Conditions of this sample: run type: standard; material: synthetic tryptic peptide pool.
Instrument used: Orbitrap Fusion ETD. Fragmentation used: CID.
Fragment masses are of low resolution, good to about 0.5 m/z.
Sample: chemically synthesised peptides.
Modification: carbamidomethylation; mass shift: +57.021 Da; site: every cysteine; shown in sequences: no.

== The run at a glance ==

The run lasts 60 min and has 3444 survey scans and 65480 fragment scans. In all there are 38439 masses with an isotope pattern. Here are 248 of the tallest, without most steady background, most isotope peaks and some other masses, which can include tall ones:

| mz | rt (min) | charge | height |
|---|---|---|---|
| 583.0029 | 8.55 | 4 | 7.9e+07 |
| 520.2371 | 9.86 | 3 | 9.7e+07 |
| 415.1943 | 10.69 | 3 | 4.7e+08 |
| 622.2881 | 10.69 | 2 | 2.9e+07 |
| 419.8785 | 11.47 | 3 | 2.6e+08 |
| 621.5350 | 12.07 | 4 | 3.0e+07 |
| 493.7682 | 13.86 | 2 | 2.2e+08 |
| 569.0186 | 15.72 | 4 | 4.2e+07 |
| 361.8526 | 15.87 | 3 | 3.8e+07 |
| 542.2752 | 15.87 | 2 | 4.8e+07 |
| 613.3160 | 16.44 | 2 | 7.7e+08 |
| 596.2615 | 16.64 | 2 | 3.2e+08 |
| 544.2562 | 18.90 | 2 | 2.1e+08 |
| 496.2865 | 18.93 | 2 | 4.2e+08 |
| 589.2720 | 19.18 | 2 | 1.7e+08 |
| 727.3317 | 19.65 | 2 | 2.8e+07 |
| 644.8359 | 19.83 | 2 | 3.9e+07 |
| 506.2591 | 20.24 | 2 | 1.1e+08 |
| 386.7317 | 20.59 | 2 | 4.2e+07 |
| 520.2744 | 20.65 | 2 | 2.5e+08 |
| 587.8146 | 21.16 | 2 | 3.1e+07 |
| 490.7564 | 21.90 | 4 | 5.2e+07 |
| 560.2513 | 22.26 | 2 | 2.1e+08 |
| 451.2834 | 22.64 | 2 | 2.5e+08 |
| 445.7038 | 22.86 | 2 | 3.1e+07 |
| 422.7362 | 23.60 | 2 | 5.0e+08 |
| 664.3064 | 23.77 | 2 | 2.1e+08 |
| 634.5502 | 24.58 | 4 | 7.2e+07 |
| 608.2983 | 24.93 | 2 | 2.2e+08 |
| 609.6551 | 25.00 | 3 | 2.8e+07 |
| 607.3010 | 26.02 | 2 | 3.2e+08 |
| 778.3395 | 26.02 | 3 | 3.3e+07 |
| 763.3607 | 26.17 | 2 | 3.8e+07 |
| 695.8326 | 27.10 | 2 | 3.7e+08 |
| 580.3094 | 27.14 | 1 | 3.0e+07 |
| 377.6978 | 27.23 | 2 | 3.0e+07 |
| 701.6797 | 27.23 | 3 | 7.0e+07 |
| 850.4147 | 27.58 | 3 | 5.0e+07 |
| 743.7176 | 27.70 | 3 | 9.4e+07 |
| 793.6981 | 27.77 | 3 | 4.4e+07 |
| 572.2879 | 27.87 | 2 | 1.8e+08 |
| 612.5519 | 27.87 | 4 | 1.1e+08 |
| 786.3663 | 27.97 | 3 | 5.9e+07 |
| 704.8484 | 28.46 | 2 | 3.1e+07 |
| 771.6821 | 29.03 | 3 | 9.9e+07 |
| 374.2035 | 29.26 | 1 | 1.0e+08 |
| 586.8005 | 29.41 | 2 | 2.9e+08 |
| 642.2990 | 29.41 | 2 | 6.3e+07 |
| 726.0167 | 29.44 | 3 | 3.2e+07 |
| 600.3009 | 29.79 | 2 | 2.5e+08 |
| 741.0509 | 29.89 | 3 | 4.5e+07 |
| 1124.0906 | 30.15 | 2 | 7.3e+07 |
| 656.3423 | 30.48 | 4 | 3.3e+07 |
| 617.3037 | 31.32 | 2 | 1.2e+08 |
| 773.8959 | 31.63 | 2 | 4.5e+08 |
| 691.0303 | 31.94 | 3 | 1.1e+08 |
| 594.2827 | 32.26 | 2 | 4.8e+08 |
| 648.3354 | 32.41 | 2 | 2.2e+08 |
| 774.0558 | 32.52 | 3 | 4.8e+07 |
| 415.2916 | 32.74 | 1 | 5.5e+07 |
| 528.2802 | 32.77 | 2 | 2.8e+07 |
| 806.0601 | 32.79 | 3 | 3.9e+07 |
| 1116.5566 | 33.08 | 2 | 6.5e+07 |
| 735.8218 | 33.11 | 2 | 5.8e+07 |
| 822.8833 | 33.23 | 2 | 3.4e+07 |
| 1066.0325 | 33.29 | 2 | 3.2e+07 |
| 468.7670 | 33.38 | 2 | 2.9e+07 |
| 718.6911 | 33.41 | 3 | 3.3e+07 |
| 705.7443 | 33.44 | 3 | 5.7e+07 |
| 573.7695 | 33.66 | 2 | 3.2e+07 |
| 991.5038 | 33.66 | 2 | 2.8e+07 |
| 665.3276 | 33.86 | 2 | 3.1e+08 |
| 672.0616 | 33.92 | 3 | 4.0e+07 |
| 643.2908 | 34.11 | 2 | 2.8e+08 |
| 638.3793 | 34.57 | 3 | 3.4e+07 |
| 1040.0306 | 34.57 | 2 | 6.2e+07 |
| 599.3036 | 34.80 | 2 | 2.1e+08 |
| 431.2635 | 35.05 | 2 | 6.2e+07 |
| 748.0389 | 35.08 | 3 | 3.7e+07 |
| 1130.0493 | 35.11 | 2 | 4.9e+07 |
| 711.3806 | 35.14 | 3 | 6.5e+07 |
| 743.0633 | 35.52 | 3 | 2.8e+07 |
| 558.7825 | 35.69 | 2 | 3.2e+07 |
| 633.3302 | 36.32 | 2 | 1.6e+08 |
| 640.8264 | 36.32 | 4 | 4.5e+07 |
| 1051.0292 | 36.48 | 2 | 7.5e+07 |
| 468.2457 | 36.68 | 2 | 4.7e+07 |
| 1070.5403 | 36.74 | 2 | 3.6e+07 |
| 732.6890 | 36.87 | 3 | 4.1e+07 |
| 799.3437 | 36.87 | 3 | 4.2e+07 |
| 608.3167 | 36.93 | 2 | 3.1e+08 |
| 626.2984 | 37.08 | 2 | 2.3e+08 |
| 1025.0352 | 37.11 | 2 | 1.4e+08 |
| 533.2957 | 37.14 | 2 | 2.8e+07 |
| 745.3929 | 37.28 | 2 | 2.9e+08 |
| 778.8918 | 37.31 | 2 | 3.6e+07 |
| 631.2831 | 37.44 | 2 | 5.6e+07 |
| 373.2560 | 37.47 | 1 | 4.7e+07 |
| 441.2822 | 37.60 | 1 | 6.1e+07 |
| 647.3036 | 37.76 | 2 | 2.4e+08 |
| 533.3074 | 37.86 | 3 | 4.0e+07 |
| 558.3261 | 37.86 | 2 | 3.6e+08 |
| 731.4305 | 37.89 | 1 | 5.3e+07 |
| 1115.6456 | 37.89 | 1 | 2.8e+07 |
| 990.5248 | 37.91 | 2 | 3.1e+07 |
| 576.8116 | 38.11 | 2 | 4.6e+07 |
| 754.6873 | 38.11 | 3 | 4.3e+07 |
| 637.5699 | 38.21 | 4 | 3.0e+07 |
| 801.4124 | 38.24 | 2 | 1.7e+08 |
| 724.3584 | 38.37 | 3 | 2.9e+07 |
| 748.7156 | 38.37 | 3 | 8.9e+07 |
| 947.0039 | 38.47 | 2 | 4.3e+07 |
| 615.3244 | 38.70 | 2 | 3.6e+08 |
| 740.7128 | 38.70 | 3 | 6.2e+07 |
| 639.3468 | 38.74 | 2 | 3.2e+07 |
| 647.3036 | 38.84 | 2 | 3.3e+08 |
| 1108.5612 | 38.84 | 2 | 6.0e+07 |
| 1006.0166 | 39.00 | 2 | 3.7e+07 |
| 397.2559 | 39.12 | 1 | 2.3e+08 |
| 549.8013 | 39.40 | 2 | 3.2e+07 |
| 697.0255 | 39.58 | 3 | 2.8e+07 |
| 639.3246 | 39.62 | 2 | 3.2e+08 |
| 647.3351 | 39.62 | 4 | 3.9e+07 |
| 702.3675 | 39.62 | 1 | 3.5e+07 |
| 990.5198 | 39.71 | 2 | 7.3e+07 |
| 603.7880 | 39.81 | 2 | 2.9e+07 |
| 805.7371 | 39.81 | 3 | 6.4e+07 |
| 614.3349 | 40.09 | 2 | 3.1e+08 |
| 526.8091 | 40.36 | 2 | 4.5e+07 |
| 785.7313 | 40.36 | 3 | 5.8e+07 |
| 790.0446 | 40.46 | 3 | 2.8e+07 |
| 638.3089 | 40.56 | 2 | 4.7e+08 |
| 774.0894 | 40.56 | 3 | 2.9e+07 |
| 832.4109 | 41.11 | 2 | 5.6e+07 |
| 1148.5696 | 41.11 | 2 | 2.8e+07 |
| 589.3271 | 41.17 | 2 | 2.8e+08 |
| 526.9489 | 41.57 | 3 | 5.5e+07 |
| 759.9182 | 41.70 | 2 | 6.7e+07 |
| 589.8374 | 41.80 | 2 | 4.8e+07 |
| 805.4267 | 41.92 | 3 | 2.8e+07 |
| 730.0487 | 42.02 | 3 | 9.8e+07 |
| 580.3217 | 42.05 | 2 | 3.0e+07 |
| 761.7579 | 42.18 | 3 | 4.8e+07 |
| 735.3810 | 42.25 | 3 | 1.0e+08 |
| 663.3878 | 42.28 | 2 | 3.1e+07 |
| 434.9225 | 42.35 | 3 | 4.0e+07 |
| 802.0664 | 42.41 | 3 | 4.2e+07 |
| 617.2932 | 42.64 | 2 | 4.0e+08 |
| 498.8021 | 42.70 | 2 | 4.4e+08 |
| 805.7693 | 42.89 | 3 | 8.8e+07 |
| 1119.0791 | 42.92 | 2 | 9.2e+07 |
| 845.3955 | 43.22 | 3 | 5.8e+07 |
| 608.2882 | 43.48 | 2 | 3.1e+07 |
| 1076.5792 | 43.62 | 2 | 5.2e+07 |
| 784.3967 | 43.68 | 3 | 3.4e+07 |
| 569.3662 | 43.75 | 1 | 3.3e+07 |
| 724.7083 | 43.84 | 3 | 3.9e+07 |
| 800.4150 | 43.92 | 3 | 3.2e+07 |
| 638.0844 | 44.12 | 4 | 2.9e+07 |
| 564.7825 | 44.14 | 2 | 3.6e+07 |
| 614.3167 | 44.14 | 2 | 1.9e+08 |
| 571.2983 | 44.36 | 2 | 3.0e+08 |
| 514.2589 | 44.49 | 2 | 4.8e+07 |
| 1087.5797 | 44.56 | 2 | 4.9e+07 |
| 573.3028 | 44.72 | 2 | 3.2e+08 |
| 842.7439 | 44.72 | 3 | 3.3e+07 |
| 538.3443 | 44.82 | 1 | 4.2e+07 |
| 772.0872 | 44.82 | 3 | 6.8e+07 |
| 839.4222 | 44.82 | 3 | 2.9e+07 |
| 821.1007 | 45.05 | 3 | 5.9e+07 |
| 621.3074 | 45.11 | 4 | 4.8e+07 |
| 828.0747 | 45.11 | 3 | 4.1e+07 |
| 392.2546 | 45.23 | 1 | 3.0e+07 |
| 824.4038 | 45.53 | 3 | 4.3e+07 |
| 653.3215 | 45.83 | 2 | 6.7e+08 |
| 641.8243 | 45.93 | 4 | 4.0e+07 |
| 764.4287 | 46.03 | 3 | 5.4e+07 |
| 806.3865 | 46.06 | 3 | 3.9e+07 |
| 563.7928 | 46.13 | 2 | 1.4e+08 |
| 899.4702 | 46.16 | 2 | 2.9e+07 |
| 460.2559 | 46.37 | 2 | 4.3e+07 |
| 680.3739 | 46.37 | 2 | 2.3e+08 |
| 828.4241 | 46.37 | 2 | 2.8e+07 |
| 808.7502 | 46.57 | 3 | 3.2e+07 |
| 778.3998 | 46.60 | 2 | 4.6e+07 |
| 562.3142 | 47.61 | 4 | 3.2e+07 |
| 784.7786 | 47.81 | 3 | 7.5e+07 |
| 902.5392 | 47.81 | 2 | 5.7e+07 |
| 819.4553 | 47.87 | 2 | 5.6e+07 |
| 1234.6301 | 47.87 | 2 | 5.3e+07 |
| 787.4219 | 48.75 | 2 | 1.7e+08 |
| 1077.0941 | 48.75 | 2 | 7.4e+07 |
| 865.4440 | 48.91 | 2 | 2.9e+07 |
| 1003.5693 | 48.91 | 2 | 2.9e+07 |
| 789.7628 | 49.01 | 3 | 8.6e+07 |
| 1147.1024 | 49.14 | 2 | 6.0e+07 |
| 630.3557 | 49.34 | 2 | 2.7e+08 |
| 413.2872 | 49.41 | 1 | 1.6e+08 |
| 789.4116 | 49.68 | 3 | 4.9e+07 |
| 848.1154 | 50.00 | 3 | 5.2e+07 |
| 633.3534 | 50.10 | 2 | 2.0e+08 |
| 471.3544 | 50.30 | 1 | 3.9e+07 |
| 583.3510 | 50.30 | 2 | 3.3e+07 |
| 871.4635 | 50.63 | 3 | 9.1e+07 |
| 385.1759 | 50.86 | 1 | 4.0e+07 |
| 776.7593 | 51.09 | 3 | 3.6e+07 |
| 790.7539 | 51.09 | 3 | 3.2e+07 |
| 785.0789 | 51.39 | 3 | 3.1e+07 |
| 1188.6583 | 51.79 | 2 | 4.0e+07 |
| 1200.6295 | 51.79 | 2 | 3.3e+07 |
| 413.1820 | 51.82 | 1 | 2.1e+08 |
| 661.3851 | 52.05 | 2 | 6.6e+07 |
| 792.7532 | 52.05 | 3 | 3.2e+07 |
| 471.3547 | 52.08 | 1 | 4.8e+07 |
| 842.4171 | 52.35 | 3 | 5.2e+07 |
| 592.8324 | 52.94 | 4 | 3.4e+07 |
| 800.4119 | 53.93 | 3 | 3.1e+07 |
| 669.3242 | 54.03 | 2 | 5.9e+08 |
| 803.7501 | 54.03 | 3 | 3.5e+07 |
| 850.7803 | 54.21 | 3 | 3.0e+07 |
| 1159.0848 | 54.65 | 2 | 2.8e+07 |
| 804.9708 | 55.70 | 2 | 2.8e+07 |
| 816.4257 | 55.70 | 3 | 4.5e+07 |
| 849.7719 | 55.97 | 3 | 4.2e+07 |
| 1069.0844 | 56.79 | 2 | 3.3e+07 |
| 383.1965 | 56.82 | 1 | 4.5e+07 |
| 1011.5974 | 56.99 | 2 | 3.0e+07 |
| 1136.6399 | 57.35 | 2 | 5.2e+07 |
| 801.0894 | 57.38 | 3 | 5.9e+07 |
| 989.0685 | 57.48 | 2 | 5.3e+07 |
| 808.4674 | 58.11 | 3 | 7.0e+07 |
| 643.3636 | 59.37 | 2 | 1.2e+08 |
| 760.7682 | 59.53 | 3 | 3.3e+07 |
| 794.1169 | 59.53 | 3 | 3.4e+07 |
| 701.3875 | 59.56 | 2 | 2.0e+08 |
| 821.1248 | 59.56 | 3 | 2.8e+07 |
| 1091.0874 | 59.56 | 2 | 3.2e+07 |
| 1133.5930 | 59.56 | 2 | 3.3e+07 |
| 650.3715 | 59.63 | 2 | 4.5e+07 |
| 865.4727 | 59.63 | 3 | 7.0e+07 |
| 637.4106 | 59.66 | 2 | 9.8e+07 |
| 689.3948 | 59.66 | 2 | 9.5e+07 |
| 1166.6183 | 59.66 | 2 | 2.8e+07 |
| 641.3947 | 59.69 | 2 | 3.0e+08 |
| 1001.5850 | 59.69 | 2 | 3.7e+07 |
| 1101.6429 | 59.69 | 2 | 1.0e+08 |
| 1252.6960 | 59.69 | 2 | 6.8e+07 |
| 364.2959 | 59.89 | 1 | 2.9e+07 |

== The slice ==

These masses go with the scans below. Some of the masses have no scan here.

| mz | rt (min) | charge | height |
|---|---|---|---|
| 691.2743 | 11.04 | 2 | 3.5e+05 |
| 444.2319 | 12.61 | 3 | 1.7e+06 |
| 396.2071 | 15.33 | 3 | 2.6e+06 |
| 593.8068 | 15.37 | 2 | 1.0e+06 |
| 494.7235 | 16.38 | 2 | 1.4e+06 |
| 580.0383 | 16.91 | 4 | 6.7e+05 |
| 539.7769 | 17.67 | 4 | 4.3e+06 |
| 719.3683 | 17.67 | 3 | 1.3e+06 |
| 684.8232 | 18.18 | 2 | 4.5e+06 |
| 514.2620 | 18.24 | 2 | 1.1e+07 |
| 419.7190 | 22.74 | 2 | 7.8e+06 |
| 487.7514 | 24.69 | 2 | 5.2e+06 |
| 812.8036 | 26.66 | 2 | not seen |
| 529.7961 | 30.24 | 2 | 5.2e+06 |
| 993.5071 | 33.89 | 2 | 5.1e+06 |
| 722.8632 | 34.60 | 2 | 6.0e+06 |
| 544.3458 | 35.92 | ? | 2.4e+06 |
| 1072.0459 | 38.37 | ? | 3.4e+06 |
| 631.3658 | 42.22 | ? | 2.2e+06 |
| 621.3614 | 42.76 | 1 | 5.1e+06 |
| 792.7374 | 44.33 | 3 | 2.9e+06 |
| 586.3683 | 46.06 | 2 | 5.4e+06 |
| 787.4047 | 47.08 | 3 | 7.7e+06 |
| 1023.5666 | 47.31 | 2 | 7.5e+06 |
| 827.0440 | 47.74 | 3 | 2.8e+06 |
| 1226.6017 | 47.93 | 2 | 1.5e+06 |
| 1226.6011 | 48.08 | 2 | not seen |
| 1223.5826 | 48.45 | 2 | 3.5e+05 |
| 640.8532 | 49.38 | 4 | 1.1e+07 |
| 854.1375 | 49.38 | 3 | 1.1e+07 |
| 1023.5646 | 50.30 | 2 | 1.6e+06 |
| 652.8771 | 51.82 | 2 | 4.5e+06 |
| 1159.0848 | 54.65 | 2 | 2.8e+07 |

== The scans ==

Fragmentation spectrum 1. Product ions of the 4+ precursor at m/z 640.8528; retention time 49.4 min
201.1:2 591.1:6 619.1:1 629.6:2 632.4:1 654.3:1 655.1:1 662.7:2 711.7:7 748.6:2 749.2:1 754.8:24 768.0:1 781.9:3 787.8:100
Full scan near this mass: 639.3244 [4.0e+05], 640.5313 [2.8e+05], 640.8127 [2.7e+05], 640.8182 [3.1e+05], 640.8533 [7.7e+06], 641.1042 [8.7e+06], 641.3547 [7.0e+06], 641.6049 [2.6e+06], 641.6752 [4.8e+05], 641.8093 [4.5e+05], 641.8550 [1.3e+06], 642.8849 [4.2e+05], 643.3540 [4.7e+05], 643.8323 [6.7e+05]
Annotation: 711.7 y19+++ | 754.8 y20+++ | 787.8 y21+++ | 201.1 b2 | 748.6 y20-H2O+++
Peptide call: SLVEFVHVDNLVQAHILASEALR (90%)

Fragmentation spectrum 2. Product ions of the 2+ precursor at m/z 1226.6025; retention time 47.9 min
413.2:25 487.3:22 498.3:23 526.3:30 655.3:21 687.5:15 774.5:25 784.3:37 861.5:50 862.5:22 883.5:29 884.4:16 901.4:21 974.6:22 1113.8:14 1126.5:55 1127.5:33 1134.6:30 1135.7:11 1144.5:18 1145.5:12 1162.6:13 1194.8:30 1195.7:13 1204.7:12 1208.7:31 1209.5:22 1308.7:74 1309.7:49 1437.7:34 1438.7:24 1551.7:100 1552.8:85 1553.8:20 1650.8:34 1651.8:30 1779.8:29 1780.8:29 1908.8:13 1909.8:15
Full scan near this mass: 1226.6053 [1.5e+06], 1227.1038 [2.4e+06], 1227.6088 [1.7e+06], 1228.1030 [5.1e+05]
Annotation: 487.3 y4 | 687.5 y6 | 774.5 y7 | 861.5 y8 | 974.6 y9 | 1134.6 y10 | 1308.7 y12 | 1437.7 y13 | 1551.7 y14 | 1650.8 y15 | 1779.8 y16 | 1908.8 y17 | 1113.8 y20++ | 901.4 b8 | 1144.5 b10 | 1204.7 y11-NH3 | 413.2 b4-H2O | 526.3 b5-H2O | 655.3 b6-H2O | 784.3 b7-H2O | 883.5 b8-H2O | 1126.5 b10-H2O | 862.5 y8 iso1 | 884.4 b8-H2O iso1 | 1127.5 b10-H2O iso1 | 1135.7 y10 iso1 | 1145.5 b10 iso1 | 1309.7 y12 iso1 | 1438.7 y13 iso1 | 1552.8 y14 iso1 | 1651.8 y15 iso1 | 1780.8 y16 iso1 | 1909.8 y17 iso1
Peptide call: EPFGLEEVNESSCLSSSLLINK (99%)

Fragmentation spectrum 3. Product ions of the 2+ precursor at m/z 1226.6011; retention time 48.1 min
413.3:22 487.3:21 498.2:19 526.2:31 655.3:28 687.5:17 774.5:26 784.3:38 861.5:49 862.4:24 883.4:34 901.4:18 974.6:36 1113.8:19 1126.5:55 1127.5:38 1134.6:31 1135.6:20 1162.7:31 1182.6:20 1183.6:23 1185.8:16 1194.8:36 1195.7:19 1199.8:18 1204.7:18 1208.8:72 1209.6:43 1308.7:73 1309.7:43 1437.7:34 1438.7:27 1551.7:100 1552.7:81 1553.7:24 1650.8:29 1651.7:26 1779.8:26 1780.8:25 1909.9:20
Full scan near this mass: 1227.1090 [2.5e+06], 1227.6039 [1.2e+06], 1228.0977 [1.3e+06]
Same precursor as scan 2 and at about the same time. Shared peaks include scan 2's y9, y10, y12, y13, y14, y15, y16 and y20++.
Annotation: 487.3 y4 | 687.5 y6 | 774.5 y7 | 861.5 y8 | 974.6 y9 | 1134.6 y10 | 1308.7 y12 | 1437.7 y13 | 1551.7 y14 | 1650.8 y15 | 1779.8 y16 | 1113.8 y20++ | 901.4 b8 | 413.3 b4-H2O | 526.2 b5-H2O | 655.3 b6-H2O | 784.3 b7-H2O | 883.4 b8-H2O | 1126.5 b10-H2O | 862.4 y8 iso1 | 1127.5 b10-H2O iso1 | 1135.6 y10 iso1 | 1309.7 y12 iso1 | 1438.7 y13 iso1 | 1552.7 y14 iso1 | 1651.7 y15 iso1 | 1780.8 y16 iso1
Peptide call: EPFGLEEVNESSCLSSSLLINK (99%)

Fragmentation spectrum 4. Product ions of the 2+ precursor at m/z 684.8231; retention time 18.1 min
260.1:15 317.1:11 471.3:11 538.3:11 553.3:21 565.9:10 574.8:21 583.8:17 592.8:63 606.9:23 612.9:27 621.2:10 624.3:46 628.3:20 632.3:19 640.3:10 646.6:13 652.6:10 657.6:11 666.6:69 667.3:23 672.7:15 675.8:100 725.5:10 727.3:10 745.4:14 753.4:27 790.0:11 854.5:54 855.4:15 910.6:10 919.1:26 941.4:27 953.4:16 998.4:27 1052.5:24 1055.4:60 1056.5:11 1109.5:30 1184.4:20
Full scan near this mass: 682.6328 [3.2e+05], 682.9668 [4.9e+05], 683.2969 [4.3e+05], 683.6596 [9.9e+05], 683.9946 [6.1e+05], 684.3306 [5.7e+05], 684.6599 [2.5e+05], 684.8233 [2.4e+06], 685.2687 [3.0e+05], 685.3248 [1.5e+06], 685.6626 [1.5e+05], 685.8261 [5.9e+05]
Annotation: 260.1 y3 | 317.1 y4 | 553.3 y6 | 624.3 y7 | 753.4 y8 | 854.5 y9 | 941.4 y10 | 471.3 y10++ | 998.4 y11 | 1055.4 y12 | 1184.4 y13 | 592.8 y13++ | 628.3 y14++ | 745.4 b8 | 953.4 b10 | 1052.5 b11 | 1109.5 b12 | 632.3 b14++ | 583.8 y13-H2O++ | 727.3 b8-H2O | 675.8 precursor-H2O++ | 855.4 y9 iso1 | 1056.5 y12 iso1
Peptide call: LAEGGSTEAHVGPGS (99%)

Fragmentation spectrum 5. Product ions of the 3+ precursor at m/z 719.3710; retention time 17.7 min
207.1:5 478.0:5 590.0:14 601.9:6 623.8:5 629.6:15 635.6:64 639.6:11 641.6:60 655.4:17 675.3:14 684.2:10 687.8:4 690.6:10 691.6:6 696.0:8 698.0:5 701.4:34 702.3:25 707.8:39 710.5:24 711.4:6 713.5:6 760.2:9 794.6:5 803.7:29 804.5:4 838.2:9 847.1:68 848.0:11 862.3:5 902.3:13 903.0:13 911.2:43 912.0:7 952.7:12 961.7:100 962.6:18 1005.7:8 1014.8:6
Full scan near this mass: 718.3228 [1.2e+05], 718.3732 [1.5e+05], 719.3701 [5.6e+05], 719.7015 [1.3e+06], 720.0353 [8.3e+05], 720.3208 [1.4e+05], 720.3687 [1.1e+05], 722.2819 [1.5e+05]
Annotation: 478.0 y8++ | 590.0 y10++ | 639.6 y11++ | 696.0 y12++ | 760.2 y13++ | 803.7 y14++ | 847.1 y15++ | 911.2 y16++ | 961.7 y17++ | 641.6 y17+++ | 690.6 y18+++ | 1005.7 b18++ | 794.6 y14-H2O++ | 838.2 y15-H2O++ | 952.7 y17-H2O++ | 207.1 a2 | 713.5 precursor-H2O+++
Peptide call: SFTQSSQLVSHQRVHTGEK (90%)

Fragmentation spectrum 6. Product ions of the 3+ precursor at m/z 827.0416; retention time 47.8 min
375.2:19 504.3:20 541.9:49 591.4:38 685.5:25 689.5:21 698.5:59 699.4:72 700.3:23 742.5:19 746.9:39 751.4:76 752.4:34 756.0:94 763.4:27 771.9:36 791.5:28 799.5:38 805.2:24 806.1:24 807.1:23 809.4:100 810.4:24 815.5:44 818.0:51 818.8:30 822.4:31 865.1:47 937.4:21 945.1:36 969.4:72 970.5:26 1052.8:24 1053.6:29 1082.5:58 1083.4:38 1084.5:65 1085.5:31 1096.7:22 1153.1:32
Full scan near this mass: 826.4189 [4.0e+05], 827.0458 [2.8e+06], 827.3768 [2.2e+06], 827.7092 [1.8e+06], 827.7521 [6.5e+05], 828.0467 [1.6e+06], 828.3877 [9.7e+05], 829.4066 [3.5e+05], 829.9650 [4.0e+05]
Annotation: 375.2 y3 | 504.3 y4 | 751.4 y6 | 822.4 y7 | 969.4 y8 | 1082.5 y9 | 541.9 y9++ | 698.5 y12++ | 771.9 y13++ | 937.4 b8 | 1084.5 b9 | 699.4 b12++ | 756.0 b13++ | 865.1 b15++ | 945.1 b16++ | 1052.8 b18++ | 1096.7 b19++ | 1153.1 b20++ | 689.5 y12-H2O++ | 746.9 b13-H2O++ | 591.4 y5 or b10++ | 752.4 y6 iso1 | 970.5 y8 iso1 | 1083.4 y9 iso1 | 1085.5 b9 iso1
Peptide call: SYSEHLGYFPTDLFACSESLR (90%)

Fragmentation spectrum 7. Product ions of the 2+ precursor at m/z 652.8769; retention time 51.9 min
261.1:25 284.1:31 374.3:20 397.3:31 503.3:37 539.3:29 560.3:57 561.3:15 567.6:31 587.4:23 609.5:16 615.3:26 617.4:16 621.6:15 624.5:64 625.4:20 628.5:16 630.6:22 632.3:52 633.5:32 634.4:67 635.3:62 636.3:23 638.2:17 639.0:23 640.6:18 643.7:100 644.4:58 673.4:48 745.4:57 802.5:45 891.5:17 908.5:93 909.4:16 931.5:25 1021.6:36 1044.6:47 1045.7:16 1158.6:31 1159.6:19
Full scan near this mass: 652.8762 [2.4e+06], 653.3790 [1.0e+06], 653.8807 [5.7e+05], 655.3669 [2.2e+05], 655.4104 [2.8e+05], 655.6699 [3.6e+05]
Annotation: 261.1 y2 | 374.3 y3 | 503.3 y4 | 632.3 y5 | 745.4 y6 | 908.5 y7 | 1021.6 y8 | 624.5 y10++ | 284.1 b3 | 397.3 b4 | 560.3 b5 | 673.4 b6 | 802.5 b7 | 931.5 b8 | 1044.6 b9 | 1158.6 b10 | 891.5 y7-NH3 | 615.3 y5-NH3 or y10-H2O++ | 643.7 precursor-H2O++ | 561.3 b5 iso1 | 909.4 y7 iso1 | 1045.7 b9 iso1 | 1159.6 b10 iso1
Peptide call: GLLLYLEELNK (99%)

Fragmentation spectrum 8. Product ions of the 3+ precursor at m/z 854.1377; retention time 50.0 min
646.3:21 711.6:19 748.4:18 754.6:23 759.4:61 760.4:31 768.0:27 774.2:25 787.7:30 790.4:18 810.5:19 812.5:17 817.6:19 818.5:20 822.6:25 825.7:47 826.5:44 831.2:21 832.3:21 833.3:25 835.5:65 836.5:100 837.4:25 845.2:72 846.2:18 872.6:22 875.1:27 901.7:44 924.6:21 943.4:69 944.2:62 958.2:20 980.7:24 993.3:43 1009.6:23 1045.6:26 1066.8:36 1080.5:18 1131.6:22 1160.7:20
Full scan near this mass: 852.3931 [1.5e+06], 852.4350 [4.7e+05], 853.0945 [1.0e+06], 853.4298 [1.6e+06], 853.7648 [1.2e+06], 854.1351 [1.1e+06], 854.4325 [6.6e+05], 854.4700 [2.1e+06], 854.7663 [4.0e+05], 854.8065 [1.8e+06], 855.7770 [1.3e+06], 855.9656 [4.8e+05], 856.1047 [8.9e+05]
Annotation: 646.3 y6 | 759.4 y7 | 872.6 y8 | 1009.6 y9 | 1080.5 y10 | 825.7 y15++ | 875.1 y16++ | 943.4 y17++ | 993.3 y18++ | 1066.8 y19++ | 1131.6 y20++ | 754.6 y20+++ | 787.7 y21+++ | 812.5 b7 | 845.2 b15++ | 901.7 b16++ | 958.2 b17++ | 760.4 y7 iso1
Peptide call: SLVEFVHVDNLVQAHILASEALR (99%)

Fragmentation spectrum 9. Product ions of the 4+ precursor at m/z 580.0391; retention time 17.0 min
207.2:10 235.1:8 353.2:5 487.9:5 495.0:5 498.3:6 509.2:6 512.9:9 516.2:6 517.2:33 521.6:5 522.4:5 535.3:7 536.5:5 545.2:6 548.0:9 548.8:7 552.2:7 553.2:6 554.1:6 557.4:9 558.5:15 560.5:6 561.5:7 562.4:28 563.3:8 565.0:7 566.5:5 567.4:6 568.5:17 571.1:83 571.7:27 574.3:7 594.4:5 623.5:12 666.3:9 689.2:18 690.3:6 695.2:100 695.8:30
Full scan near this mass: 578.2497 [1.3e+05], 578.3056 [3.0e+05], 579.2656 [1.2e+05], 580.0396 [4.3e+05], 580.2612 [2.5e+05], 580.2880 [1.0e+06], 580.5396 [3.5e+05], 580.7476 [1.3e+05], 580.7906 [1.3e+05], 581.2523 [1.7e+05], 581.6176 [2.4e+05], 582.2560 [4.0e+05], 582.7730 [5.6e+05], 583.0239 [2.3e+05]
Annotation: no ion series assigned
Peptide call: no confident match

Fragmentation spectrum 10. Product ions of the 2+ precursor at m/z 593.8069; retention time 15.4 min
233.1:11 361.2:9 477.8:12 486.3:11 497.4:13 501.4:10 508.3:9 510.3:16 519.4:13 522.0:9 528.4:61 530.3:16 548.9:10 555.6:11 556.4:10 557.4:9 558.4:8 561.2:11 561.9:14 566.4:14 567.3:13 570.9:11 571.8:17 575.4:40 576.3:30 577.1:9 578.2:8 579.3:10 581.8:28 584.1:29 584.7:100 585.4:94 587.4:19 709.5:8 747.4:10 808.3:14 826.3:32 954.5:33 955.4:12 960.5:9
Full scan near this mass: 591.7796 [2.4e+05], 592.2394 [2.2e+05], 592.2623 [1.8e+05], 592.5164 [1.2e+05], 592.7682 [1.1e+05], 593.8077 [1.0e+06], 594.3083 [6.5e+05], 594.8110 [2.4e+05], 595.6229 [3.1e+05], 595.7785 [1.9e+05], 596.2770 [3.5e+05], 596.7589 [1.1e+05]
Annotation: 233.1 y2 | 361.2 y3 | 561.2 y5 | 747.4 y7 | 486.3 y9++ | 826.3 b8 | 954.5 b9 | 528.4 b10++ | 808.3 b8-H2O | 584.7 precursor-H2O++ | 955.4 b9 iso1
Peptide call: TNSHGETVKTL (99%)

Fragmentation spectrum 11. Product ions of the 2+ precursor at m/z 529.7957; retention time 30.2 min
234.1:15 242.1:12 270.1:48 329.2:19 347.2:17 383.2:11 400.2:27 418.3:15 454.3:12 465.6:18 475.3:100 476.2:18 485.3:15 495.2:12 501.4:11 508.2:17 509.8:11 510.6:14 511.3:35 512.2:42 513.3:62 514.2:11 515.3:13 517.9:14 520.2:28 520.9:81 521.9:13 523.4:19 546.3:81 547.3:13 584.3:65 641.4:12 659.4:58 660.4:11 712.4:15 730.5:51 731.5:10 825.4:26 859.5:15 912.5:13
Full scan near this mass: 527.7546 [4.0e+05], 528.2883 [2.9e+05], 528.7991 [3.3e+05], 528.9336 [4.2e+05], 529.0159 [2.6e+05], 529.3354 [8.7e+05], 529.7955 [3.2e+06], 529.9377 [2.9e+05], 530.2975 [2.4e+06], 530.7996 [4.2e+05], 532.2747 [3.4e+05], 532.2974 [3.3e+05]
Annotation: 234.1 y2 | 347.2 y3 | 418.3 y4 | 475.3 y5 | 546.3 y6 | 659.4 y7 | 730.5 y8 | 859.5 y9 | 329.2 b4 | 400.2 b5 | 513.3 b6 | 584.3 b7 | 712.4 b9 | 825.4 b10 | 912.5 b11 | 495.2 b6-H2O | 485.3 a6 or y11-H2O++ | 641.4 b8 or y7-H2O | 520.9 precursor-H2O++ | 476.2 y5 iso1 | 514.2 b6 iso1 | 547.3 y6 iso1 | 660.4 y7 iso1 | 731.5 y8 iso1
Peptide call: AGAEALAGALSK (99%)

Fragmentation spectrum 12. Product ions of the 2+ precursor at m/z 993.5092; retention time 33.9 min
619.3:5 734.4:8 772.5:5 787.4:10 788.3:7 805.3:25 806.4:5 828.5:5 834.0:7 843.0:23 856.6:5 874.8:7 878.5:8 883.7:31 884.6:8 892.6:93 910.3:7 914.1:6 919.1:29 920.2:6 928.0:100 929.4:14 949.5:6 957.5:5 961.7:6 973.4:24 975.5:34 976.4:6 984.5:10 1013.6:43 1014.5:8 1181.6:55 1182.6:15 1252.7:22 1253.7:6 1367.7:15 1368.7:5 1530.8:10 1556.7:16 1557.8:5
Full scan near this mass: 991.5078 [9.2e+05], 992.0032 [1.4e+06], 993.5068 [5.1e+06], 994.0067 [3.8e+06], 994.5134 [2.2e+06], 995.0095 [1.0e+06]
Annotation: 1013.6 y10 | 1181.6 y12 | 1252.7 y13 | 1367.7 y14 | 1530.8 y15 | 929.4 y18++ | 619.3 b6 | 734.4 b7 | 805.3 b8 | 973.4 b10 | 1556.7 b16 | 843.0 b17++ | 892.6 b18++ | 928.0 b19++ | 787.4 b8-H2O | 919.1 b19-H2O++ | 984.5 precursor-H2O++ | 806.4 b8 iso1 | 1014.5 y10 iso1 | 1182.6 y12 iso1 | 1253.7 y13 iso1 | 1368.7 y14 iso1 | 1557.8 b16 iso1
Peptide call: GAQQAYDAPAPSRGSVQVAL (99%)

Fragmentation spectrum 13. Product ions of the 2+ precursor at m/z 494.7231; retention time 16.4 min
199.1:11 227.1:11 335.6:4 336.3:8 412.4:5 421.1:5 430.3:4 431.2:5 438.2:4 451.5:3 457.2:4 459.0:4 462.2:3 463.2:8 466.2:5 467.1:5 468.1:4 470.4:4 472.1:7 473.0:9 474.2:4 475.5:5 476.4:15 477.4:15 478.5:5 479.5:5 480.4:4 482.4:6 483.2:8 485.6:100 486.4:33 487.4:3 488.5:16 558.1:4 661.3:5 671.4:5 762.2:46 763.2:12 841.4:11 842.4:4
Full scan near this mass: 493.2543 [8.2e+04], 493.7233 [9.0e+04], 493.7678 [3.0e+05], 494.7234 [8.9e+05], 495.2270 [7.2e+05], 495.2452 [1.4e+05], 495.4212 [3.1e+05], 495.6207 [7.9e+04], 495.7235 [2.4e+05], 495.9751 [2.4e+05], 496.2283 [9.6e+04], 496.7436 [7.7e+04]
Annotation: 661.3 y5 | 762.2 y6 | 438.2 y7++ | 227.1 b2 | 488.5 b4 | 841.4 b7 | 483.2 y4-H2O | 199.1 a2 | 485.6 precursor-H2O++ | 763.2 y6 iso1 | 842.4 b7 iso1
Peptide call: LLTCHSEE (99%)

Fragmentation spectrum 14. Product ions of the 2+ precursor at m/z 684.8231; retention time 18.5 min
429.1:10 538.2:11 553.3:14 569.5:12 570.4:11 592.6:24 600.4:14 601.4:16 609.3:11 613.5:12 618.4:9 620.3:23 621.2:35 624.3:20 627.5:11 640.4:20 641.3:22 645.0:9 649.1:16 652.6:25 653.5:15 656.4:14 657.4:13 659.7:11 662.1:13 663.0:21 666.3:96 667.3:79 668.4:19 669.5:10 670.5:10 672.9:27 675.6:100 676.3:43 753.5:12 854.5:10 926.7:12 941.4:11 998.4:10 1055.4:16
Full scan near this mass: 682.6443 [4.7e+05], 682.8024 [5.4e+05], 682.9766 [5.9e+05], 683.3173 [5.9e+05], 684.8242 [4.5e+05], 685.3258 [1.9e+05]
The same precursor as scan 4 and at about the same time. The peaks in common include that scan's y6, y7, y8, y9, y10, y11 and y12.
Annotation: 553.3 y6 | 624.3 y7 | 753.5 y8 | 854.5 y9 | 941.4 y10 | 998.4 y11 | 1055.4 y12 | 675.6 precursor-H2O++
Peptide call: LAEGGSTEAHVGPGS (99%)

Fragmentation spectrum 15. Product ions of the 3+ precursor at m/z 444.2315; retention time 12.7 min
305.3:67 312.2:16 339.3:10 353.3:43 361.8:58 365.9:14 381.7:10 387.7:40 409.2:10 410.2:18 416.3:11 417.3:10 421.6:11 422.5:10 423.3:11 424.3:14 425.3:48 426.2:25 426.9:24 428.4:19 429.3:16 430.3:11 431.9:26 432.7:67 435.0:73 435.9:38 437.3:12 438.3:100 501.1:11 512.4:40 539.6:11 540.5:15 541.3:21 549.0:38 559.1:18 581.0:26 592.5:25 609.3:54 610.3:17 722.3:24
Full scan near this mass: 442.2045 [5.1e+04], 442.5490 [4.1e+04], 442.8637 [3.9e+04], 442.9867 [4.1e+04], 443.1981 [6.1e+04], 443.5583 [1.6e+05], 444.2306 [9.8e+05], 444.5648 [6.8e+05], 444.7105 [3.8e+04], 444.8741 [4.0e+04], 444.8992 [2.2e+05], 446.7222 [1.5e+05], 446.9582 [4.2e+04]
Annotation: 312.2 y2 | 425.3 y3 | 609.3 y5 | 581.0 y9++ | 387.7 y9+++ | 722.3 b6 | 361.8 b6++ | 410.2 b7++ | 512.4 y4 or y8++ | 438.3 precursor-H2O+++ | 610.3 y5 iso1
Peptide call: GLHHYNPSIHR (99%)

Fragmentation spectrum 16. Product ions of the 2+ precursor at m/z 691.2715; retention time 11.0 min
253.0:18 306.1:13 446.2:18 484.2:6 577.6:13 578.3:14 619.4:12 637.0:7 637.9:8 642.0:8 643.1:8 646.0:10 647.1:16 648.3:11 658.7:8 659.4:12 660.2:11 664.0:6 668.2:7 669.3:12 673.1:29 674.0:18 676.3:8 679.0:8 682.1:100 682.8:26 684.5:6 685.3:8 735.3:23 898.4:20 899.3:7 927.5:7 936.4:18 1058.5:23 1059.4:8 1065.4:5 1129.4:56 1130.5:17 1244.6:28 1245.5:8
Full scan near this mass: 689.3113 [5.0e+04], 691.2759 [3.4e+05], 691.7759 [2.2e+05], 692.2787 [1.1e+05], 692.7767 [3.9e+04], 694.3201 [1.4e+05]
Annotation: 446.2 y4 | 648.3 y6 | 735.3 y7 | 898.4 y8 | 1058.5 y9 | 1129.4 y10 | 1244.6 y11 | 253.0 b2 | 484.2 b4 | 647.1 b5 | 936.4 b8 | 1065.4 b9 | 306.1 b3-H2O | 682.1 precursor-H2O++ | 899.3 y8 iso1 | 1059.4 y9 iso1 | 1130.5 y10 iso1 | 1245.5 y11 iso1
Peptide call: HDACYSSDEAAR (90%)

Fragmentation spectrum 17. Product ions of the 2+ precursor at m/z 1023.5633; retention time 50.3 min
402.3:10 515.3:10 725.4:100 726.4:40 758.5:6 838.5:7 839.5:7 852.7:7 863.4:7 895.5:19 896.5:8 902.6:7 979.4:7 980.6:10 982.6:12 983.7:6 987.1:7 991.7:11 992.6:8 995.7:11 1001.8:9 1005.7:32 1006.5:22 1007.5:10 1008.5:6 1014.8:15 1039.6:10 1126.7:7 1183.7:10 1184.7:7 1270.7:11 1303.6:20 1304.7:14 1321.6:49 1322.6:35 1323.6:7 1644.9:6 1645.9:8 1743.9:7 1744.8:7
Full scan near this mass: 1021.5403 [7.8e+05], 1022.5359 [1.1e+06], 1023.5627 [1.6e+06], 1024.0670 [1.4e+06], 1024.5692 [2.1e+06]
Annotation: 402.3 y3 | 515.3 y4 | 725.4 y6 | 838.5 y7 | 895.5 y8 | 982.6 y9 | 1039.6 y10 | 1126.7 y11 | 1183.7 y12 | 1270.7 y13 | 863.4 b8 | 1321.6 b14 | 1644.9 b17 | 1743.9 b18 | 758.5 b7-H2O | 902.6 b9-H2O | 1303.6 b14-H2O | 979.4 a10 | 1014.8 precursor-H2O++ | 726.4 y6 iso1 | 896.5 y8 iso1 | 983.7 y9 iso1 | 1184.7 y12 iso1 | 1304.7 b14-H2O iso1 | 1322.6 b14 iso1 | 1744.8 b18 iso1
Peptide call: LIYDVTASGSGSGLPLLVQR (99%)

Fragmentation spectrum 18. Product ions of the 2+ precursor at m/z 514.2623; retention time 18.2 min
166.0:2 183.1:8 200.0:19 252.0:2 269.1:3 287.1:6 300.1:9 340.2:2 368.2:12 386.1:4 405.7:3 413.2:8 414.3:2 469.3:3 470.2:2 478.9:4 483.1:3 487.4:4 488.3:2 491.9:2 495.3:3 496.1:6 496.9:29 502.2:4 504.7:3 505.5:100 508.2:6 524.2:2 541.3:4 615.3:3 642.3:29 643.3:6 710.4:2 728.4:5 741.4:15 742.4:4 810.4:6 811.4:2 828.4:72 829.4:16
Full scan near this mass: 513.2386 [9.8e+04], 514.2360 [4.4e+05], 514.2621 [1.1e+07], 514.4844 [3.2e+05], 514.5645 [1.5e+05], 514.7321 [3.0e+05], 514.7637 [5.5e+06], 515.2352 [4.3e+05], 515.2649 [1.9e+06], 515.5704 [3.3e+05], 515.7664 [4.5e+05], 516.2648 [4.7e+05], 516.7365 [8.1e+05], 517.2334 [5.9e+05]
Annotation: 300.1 y3 | 413.2 y4 | 541.3 y5 | 642.3 y6 | 741.4 y7 | 828.4 y8 | 478.9 y9++ | 200.0 b2 | 287.1 b3 | 386.1 b4 | 487.4 b5 | 615.3 b6 | 728.4 b7 | 524.2 y5-NH3 | 810.4 y8-H2O | 183.1 b2-NH3 | 269.1 b3-H2O | 368.2 b4-H2O | 469.3 b5-H2O | 710.4 b7-H2O | 505.5 precursor-H2O++ | 414.3 y4 iso1 | 643.3 y6 iso1 | 742.4 y7 iso1 | 829.4 y8 iso1
Peptide call: AQSVTQLGSH (99%)

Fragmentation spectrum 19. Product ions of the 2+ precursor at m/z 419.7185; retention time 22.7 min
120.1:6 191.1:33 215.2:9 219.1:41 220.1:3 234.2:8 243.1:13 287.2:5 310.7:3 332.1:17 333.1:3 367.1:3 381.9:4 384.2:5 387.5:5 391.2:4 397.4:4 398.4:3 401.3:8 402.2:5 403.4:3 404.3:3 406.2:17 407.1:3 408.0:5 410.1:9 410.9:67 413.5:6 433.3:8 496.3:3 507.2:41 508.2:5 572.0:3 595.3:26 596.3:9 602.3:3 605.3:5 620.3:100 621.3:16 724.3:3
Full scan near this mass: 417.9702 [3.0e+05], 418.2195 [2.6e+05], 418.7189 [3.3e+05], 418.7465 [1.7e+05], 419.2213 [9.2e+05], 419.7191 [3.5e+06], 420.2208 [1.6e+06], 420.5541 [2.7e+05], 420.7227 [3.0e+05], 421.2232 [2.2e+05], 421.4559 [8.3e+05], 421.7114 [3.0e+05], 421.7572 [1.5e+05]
Annotation: 234.2 y2 | 406.2 y4 | 507.2 y5 | 620.3 y6 | 310.7 y6++ | 384.2 y7++ | 219.1 b2 | 332.1 b3 | 433.3 b4 | 605.3 b6 | 602.3 y6-H2O | 191.1 a2 | 410.9 precursor-H2O++ | 120.1 F immonium | 407.1 y4 iso1 | 508.2 y5 iso1 | 621.3 y6 iso1
Peptide call: AFLTGDSK (99%)

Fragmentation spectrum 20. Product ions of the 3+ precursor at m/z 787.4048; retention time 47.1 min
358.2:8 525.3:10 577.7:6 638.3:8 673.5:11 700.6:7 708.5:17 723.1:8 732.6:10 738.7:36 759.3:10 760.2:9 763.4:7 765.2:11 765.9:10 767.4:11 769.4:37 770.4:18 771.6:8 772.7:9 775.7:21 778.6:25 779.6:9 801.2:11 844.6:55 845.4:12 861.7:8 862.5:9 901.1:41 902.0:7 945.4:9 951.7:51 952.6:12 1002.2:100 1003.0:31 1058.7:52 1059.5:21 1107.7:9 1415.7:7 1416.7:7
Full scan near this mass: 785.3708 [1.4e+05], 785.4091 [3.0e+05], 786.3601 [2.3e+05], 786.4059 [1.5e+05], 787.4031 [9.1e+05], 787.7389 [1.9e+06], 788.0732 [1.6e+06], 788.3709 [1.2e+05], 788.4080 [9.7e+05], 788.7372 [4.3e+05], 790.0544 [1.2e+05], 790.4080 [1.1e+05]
Annotation: 525.3 y4 | 638.3 y5 | 767.4 y6 | 1415.7 y11 | 708.5 y11++ | 801.2 y13++ | 844.6 y14++ | 901.1 y15++ | 951.7 y16++ | 1002.2 y17++ | 738.7 y19+++ | 358.2 b3 | 673.5 b6 | 945.4 b9 | 1058.7 y8 or y18++ | 1416.7 y11 iso1
Peptide call: FPITTLSANPEMYQELLQHK (99%)

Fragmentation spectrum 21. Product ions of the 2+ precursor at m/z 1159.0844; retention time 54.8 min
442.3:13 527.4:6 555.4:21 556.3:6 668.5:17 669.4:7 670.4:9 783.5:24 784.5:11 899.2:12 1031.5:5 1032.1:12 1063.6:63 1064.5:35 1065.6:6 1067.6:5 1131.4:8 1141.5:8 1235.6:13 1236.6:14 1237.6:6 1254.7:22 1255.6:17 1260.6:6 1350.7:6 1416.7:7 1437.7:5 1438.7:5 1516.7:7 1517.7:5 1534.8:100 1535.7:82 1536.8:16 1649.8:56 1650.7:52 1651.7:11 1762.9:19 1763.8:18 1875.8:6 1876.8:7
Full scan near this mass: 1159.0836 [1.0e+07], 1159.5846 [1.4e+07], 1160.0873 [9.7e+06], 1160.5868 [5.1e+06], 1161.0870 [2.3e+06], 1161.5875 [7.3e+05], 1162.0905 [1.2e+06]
Annotation: 1063.6 y9 | 1235.6 y11 | 1350.7 y12 | 1437.7 y13 | 1534.8 y14 | 1649.8 y15 | 1762.9 y16 | 1875.8 y17 | 1031.5 y18++ | 442.3 b4 | 555.4 b5 | 668.5 b6 | 783.5 b7 | 1254.7 b12 | 1438.7 b14 | 1516.7 y14-H2O | 1236.6 b12-H2O | 527.4 a5 | 556.3 b5 iso1 | 669.4 b6 iso1 | 784.5 b7 iso1 | 1064.5 y9 iso1 | 1237.6 b12-H2O iso1 | 1255.6 b12 iso1 | 1535.7 y14 iso1 | 1650.7 y15 iso1 | 1763.8 y16 iso1 | 1876.8 y17 iso1
Peptide call: IAAWLIDPSDATPSFEDLVEK (99%)

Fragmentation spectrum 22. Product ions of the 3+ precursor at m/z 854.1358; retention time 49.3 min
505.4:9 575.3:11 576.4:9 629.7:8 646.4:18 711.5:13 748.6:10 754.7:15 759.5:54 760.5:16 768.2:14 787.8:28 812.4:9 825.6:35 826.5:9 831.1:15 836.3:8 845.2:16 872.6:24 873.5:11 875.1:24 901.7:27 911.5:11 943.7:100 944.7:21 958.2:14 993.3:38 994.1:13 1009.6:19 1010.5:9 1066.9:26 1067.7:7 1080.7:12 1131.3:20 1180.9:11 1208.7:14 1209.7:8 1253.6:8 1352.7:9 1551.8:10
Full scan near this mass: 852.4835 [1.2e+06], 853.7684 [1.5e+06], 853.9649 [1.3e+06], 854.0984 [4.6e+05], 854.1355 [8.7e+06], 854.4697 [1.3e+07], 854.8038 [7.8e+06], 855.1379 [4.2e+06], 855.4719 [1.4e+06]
The same precursor as scan 8. Recurring here: that scan's y15++, y16++, y17++, y18++, y19++, y20++, y20+++ and y21+++.
Annotation: 575.3 y5 | 646.4 y6 | 759.5 y7 | 872.6 y8 | 1009.6 y9 | 505.4 y9++ | 1080.7 y10 | 1208.7 y11 | 768.2 y14++ | 825.6 y15++ | 875.1 y16++ | 943.7 y17++ | 629.7 y17+++ | 993.3 y18++ | 1066.9 y19++ | 1131.3 y20++ | 754.7 y20+++ | 1180.9 y21++ | 787.8 y21+++ | 812.4 b7 | 911.5 b8 | 1253.6 b11 | 1352.7 b12 | 1551.8 b14 | 845.2 b15++ | 901.7 b16++ | 958.2 b17++ | 760.5 y7 iso1 | 873.5 y8 iso1 | 1010.5 y9 iso1 | 1209.7 y11 iso1
Peptide call: SLVEFVHVDNLVQAHILASEALR (99%)

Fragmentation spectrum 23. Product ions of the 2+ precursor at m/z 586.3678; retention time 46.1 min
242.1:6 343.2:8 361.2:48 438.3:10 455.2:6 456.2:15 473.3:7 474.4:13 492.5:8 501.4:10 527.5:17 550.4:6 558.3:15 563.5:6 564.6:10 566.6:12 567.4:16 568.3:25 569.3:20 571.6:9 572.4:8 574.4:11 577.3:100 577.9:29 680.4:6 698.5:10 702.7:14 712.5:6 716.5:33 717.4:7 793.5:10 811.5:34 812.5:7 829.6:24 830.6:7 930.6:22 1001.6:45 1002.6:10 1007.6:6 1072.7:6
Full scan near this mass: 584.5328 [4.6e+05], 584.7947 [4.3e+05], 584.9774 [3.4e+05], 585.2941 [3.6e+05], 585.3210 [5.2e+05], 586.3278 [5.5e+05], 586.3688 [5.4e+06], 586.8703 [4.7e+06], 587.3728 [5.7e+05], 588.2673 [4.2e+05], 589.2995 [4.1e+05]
Annotation: 361.2 y3 | 474.4 y4 | 716.5 y6 | 829.6 y7 | 930.6 y8 | 1001.6 y9 | 501.4 y9++ | 1072.7 y10 | 242.1 b3 | 456.2 b5 | 698.5 b7 | 811.5 b8 | 492.5 y9-H2O++ | 438.3 b5-H2O | 680.4 b7-H2O | 793.5 b8-H2O | 1007.6 b10-H2O | 577.3 precursor-H2O++ | 717.4 y6 iso1 | 830.6 y7 iso1 | 1002.6 y9 iso1
Peptide call: VAATLEILTLK (99%)

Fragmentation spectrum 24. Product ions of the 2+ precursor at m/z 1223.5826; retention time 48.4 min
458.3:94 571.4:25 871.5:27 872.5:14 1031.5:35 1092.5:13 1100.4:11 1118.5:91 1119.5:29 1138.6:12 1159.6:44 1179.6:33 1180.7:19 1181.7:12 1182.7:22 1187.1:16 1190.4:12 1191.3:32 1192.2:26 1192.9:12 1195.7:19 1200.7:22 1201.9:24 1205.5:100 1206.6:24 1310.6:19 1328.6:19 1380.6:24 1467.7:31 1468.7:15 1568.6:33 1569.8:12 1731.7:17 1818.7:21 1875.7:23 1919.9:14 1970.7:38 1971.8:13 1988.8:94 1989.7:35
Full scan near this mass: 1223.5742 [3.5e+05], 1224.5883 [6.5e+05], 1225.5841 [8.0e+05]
Annotation: 458.3 y3 | 571.4 y4 | 871.5 y7 | 1031.5 y8 | 1118.5 y9 | 1380.6 y11 | 1467.7 y12 | 1568.6 y13 | 1731.7 y14 | 1818.7 y15 | 1919.9 y16 | 1328.6 b12 | 1875.7 b17 | 1988.8 b18 | 1310.6 b12-H2O | 1970.7 b18-H2O | 1100.4 y9-H2O or y19-H2O++ | 872.5 y7 iso1 | 1119.5 y9 iso1 | 1468.7 y12 iso1 | 1569.8 y13 iso1 | 1989.7 b18 iso1
Peptide call: VEAVQTSYTSYVSCGGWIPWR (99%)

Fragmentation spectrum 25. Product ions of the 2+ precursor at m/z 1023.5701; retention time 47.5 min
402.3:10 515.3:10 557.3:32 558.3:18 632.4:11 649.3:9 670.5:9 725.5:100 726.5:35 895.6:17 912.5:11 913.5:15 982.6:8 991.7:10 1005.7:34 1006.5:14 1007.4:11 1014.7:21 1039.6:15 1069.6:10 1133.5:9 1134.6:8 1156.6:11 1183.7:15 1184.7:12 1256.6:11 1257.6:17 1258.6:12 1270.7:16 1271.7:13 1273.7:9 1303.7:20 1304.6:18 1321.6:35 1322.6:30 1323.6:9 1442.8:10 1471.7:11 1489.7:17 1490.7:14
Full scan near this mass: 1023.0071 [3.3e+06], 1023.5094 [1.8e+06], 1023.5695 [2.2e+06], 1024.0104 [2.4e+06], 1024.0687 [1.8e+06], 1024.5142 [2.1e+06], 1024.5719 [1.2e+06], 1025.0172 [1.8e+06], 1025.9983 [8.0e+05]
Same precursor as scan 17, but 3 min earlier. Shared peaks include that scan's y3, y4, y6, y8, y9, y10, y12 and y13.
Annotation: 402.3 y3 | 515.3 y4 | 725.5 y6 | 895.6 y8 | 982.6 y9 | 1039.6 y10 | 1183.7 y12 | 1270.7 y13 | 1442.8 y15 | 1321.6 b14 | 1133.5 b12-H2O | 1303.7 b14-H2O | 1014.7 precursor-H2O++ | 726.5 y6 iso1 | 1184.7 y12 iso1 | 1271.7 y13 iso1 | 1304.6 b14-H2O iso1 | 1322.6 b14 iso1
Peptide call: LIYDVTASGSGSGLPLLVQR (90%)

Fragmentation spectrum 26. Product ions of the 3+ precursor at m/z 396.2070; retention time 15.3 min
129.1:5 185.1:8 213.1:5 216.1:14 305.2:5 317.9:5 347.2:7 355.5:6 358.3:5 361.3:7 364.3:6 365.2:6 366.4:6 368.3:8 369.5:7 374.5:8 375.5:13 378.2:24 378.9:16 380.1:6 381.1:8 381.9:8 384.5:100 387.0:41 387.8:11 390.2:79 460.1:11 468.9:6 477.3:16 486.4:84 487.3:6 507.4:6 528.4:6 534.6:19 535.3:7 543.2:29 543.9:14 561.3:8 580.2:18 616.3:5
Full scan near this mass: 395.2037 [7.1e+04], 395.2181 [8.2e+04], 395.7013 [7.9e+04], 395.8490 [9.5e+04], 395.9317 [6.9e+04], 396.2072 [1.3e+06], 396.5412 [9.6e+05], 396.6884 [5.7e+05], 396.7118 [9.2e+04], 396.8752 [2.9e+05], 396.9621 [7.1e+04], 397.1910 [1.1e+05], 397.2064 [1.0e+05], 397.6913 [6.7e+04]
Same neutral mass as scan 10, at another charge and at about the same time. Shared peaks include that scan's b10++, y3, y5 and y9++.
Annotation: 361.3 y3 | 460.1 y4 | 561.3 y5 | 374.5 y7++ | 486.4 y9++ | 543.2 y10++ | 216.1 b2 | 364.3 b7++ | 528.4 b10++ | 390.2 precursor-H2O+++
Peptide call: TNSHGETVKTL (99%)

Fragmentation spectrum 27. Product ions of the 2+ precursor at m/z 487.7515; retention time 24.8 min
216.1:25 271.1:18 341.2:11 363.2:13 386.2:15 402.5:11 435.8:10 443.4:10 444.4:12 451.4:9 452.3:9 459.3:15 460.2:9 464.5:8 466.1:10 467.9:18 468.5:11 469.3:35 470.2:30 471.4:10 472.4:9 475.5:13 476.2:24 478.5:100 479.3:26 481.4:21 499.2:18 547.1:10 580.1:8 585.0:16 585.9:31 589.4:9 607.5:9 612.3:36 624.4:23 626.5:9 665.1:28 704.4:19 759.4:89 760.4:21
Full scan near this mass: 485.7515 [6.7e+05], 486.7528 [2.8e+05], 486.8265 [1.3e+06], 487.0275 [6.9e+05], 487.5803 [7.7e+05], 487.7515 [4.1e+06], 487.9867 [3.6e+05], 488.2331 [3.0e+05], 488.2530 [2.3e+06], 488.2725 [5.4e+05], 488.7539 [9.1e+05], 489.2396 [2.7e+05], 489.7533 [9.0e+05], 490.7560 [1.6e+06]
Annotation: 271.1 y2 | 386.2 y3 | 499.2 y4 | 612.3 y5 | 759.4 y6 | 444.4 y7++ | 216.1 b2 | 363.2 b3 | 589.4 b5 | 704.4 b6 | 478.5 precursor-H2O++ | 760.4 y6 iso1
Peptide call: SKFIIDDH (99%)

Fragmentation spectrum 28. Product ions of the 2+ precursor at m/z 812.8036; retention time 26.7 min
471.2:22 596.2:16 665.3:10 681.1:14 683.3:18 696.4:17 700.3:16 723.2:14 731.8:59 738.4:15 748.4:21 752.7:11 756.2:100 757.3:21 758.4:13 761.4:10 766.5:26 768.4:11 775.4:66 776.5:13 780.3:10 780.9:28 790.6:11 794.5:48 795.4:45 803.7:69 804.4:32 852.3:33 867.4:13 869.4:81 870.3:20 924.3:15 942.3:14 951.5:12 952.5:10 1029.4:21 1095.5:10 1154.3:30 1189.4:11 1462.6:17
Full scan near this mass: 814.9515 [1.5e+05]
Annotation: 596.2 y6 | 756.2 y7 | 942.3 y8 | 1154.3 y10 | 471.2 b4 | 683.3 b6 | 869.4 b7 | 1029.4 b8 | 1189.4 b9 | 1462.6 b12 | 924.3 y8-H2O | 665.3 b6-H2O | 803.7 precursor-H2O++ | 757.3 y7 iso1 | 870.3 b7 iso1
Peptide call: LENNPDWCCSDASG (90%)

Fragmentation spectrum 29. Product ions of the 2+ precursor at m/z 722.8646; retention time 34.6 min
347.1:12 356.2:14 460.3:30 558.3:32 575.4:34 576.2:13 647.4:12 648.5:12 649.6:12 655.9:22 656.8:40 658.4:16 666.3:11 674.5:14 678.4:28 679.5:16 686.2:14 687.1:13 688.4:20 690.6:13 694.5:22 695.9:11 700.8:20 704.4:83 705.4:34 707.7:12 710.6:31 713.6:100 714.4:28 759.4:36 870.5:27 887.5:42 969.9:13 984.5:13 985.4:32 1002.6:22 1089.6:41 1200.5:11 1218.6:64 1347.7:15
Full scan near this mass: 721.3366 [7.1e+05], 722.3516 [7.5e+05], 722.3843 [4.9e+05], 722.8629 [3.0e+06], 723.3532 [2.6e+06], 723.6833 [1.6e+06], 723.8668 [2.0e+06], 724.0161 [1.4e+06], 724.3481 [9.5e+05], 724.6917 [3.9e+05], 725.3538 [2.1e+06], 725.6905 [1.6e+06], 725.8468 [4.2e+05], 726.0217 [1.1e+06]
Annotation: 347.1 y3 | 460.3 y4 | 575.4 y5 | 688.4 y6 | 759.4 y7 | 887.5 y8 | 1002.6 y9 | 1089.6 y10 | 1218.6 y11 | 1347.7 y12 | 674.5 y12++ | 356.2 b3 | 558.3 b5 | 686.2 b6 | 985.4 b9 | 984.5 y9-H2O | 1200.5 y11-H2O | 870.5 b8 or y8-NH3 | 713.6 precursor-H2O++ | 576.2 y5 iso1
Peptide call: PEESDQALDLSLK (99%)

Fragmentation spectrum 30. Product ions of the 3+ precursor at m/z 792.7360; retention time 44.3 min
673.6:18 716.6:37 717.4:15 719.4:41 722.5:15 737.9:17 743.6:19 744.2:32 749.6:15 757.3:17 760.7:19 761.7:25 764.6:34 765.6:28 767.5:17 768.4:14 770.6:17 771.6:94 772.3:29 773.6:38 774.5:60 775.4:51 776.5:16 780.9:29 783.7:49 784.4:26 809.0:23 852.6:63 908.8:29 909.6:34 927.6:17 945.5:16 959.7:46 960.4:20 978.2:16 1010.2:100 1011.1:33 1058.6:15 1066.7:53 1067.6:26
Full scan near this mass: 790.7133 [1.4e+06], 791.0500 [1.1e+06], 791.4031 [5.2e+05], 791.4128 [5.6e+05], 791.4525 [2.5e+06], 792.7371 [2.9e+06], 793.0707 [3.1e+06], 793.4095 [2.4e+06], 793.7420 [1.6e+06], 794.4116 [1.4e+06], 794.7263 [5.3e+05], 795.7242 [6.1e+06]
Compared with scan 20, this peptide measures about 15.99 Da heavier. Shared peaks include scan 20's b9 and y6. Shifted by that mass, divided by the ion's charge: scan 20's y11++ to 716.6, y13++ to 809.0, y14++ to 852.6, y15++ to 908.8, y16++ to 959.7.
Annotation: 767.5 y6 | 1058.6 y8 | 716.6 y11++ | 773.6 y12++ | 809.0 y13++ | 852.6 y14++ | 908.8 y15++ | 959.7 y16++ | 1010.2 y17++ | 1066.7 y18++ | 945.5 b9
Peptide call: FPITTLSANPEM(+15.99)YQELLQHK (99%)

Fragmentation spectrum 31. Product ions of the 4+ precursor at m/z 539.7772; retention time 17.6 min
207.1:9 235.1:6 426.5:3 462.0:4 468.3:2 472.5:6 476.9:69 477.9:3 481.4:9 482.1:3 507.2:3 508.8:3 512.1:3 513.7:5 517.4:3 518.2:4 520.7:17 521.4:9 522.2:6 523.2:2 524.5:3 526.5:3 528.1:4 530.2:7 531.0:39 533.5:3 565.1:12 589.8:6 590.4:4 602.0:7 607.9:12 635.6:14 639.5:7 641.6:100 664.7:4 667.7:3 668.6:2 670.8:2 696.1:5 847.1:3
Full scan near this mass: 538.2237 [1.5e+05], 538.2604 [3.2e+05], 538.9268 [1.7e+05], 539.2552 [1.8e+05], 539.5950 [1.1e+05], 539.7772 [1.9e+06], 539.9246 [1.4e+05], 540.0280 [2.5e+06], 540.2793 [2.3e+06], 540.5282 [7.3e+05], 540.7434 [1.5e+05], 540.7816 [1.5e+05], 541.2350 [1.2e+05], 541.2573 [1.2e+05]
The same neutral mass as scan 5, at another charge and at about the same time. Recurring here: scan 5's y10++, y11++, y12++, y15++ and y17+++.
Annotation: 589.8 y10++ | 639.5 y11++ | 696.1 y12++ | 847.1 y15++ | 565.1 y15+++ | 607.9 y16+++ | 641.6 y17+++ | 235.1 b2 | 207.1 a2
Peptide call: SFTQSSQLVSHQRVHTGEK (99%)

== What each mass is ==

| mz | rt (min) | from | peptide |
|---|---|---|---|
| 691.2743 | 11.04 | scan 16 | HDACYSSDEAAR |
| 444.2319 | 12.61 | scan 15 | GLHHYNPSIHR |
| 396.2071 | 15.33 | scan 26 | TNSHGETVKTL |
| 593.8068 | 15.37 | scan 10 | TNSHGETVKTL |
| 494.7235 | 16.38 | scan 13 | LLTCHSEE |
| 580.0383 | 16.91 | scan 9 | unknown |
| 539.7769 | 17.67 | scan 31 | SFTQSSQLVSHQRVHTGEK |
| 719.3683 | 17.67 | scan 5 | SFTQSSQLVSHQRVHTGEK |
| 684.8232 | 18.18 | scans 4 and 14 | LAEGGSTEAHVGPGS |
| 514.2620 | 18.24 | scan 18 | AQSVTQLGSH |
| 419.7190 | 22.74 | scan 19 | AFLTGDSK |
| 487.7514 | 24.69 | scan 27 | SKFIIDDH |
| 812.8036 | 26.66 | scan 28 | LENNPDWCCSDASG |
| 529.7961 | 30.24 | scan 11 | AGAEALAGALSK |
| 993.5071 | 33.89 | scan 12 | GAQQAYDAPAPSRGSVQVAL |
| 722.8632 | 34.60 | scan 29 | PEESDQALDLSLK |
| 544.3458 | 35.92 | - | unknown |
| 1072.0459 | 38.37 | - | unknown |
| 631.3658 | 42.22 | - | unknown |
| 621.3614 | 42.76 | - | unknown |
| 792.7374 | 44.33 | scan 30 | FPITTLSANPEM(+15.99)YQELLQHK |
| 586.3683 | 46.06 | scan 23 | VAATLEILTLK |
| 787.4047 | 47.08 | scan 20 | FPITTLSANPEMYQELLQHK |
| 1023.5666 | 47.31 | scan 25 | LIYDVTASGSGSGLPLLVQR |
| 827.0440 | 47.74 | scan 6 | SYSEHLGYFPTDLFACSESLR |
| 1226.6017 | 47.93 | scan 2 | EPFGLEEVNESSCLSSSLLINK |
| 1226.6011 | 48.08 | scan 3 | EPFGLEEVNESSCLSSSLLINK |
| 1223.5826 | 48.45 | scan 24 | VEAVQTSYTSYVSCGGWIPWR |
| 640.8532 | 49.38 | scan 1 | SLVEFVHVDNLVQAHILASEALR |
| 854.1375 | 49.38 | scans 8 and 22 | SLVEFVHVDNLVQAHILASEALR |
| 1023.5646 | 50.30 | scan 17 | LIYDVTASGSGSGLPLLVQR |
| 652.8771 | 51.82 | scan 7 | GLLLYLEELNK |
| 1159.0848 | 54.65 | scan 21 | IAAWLIDPSDATPSFEDLVEK |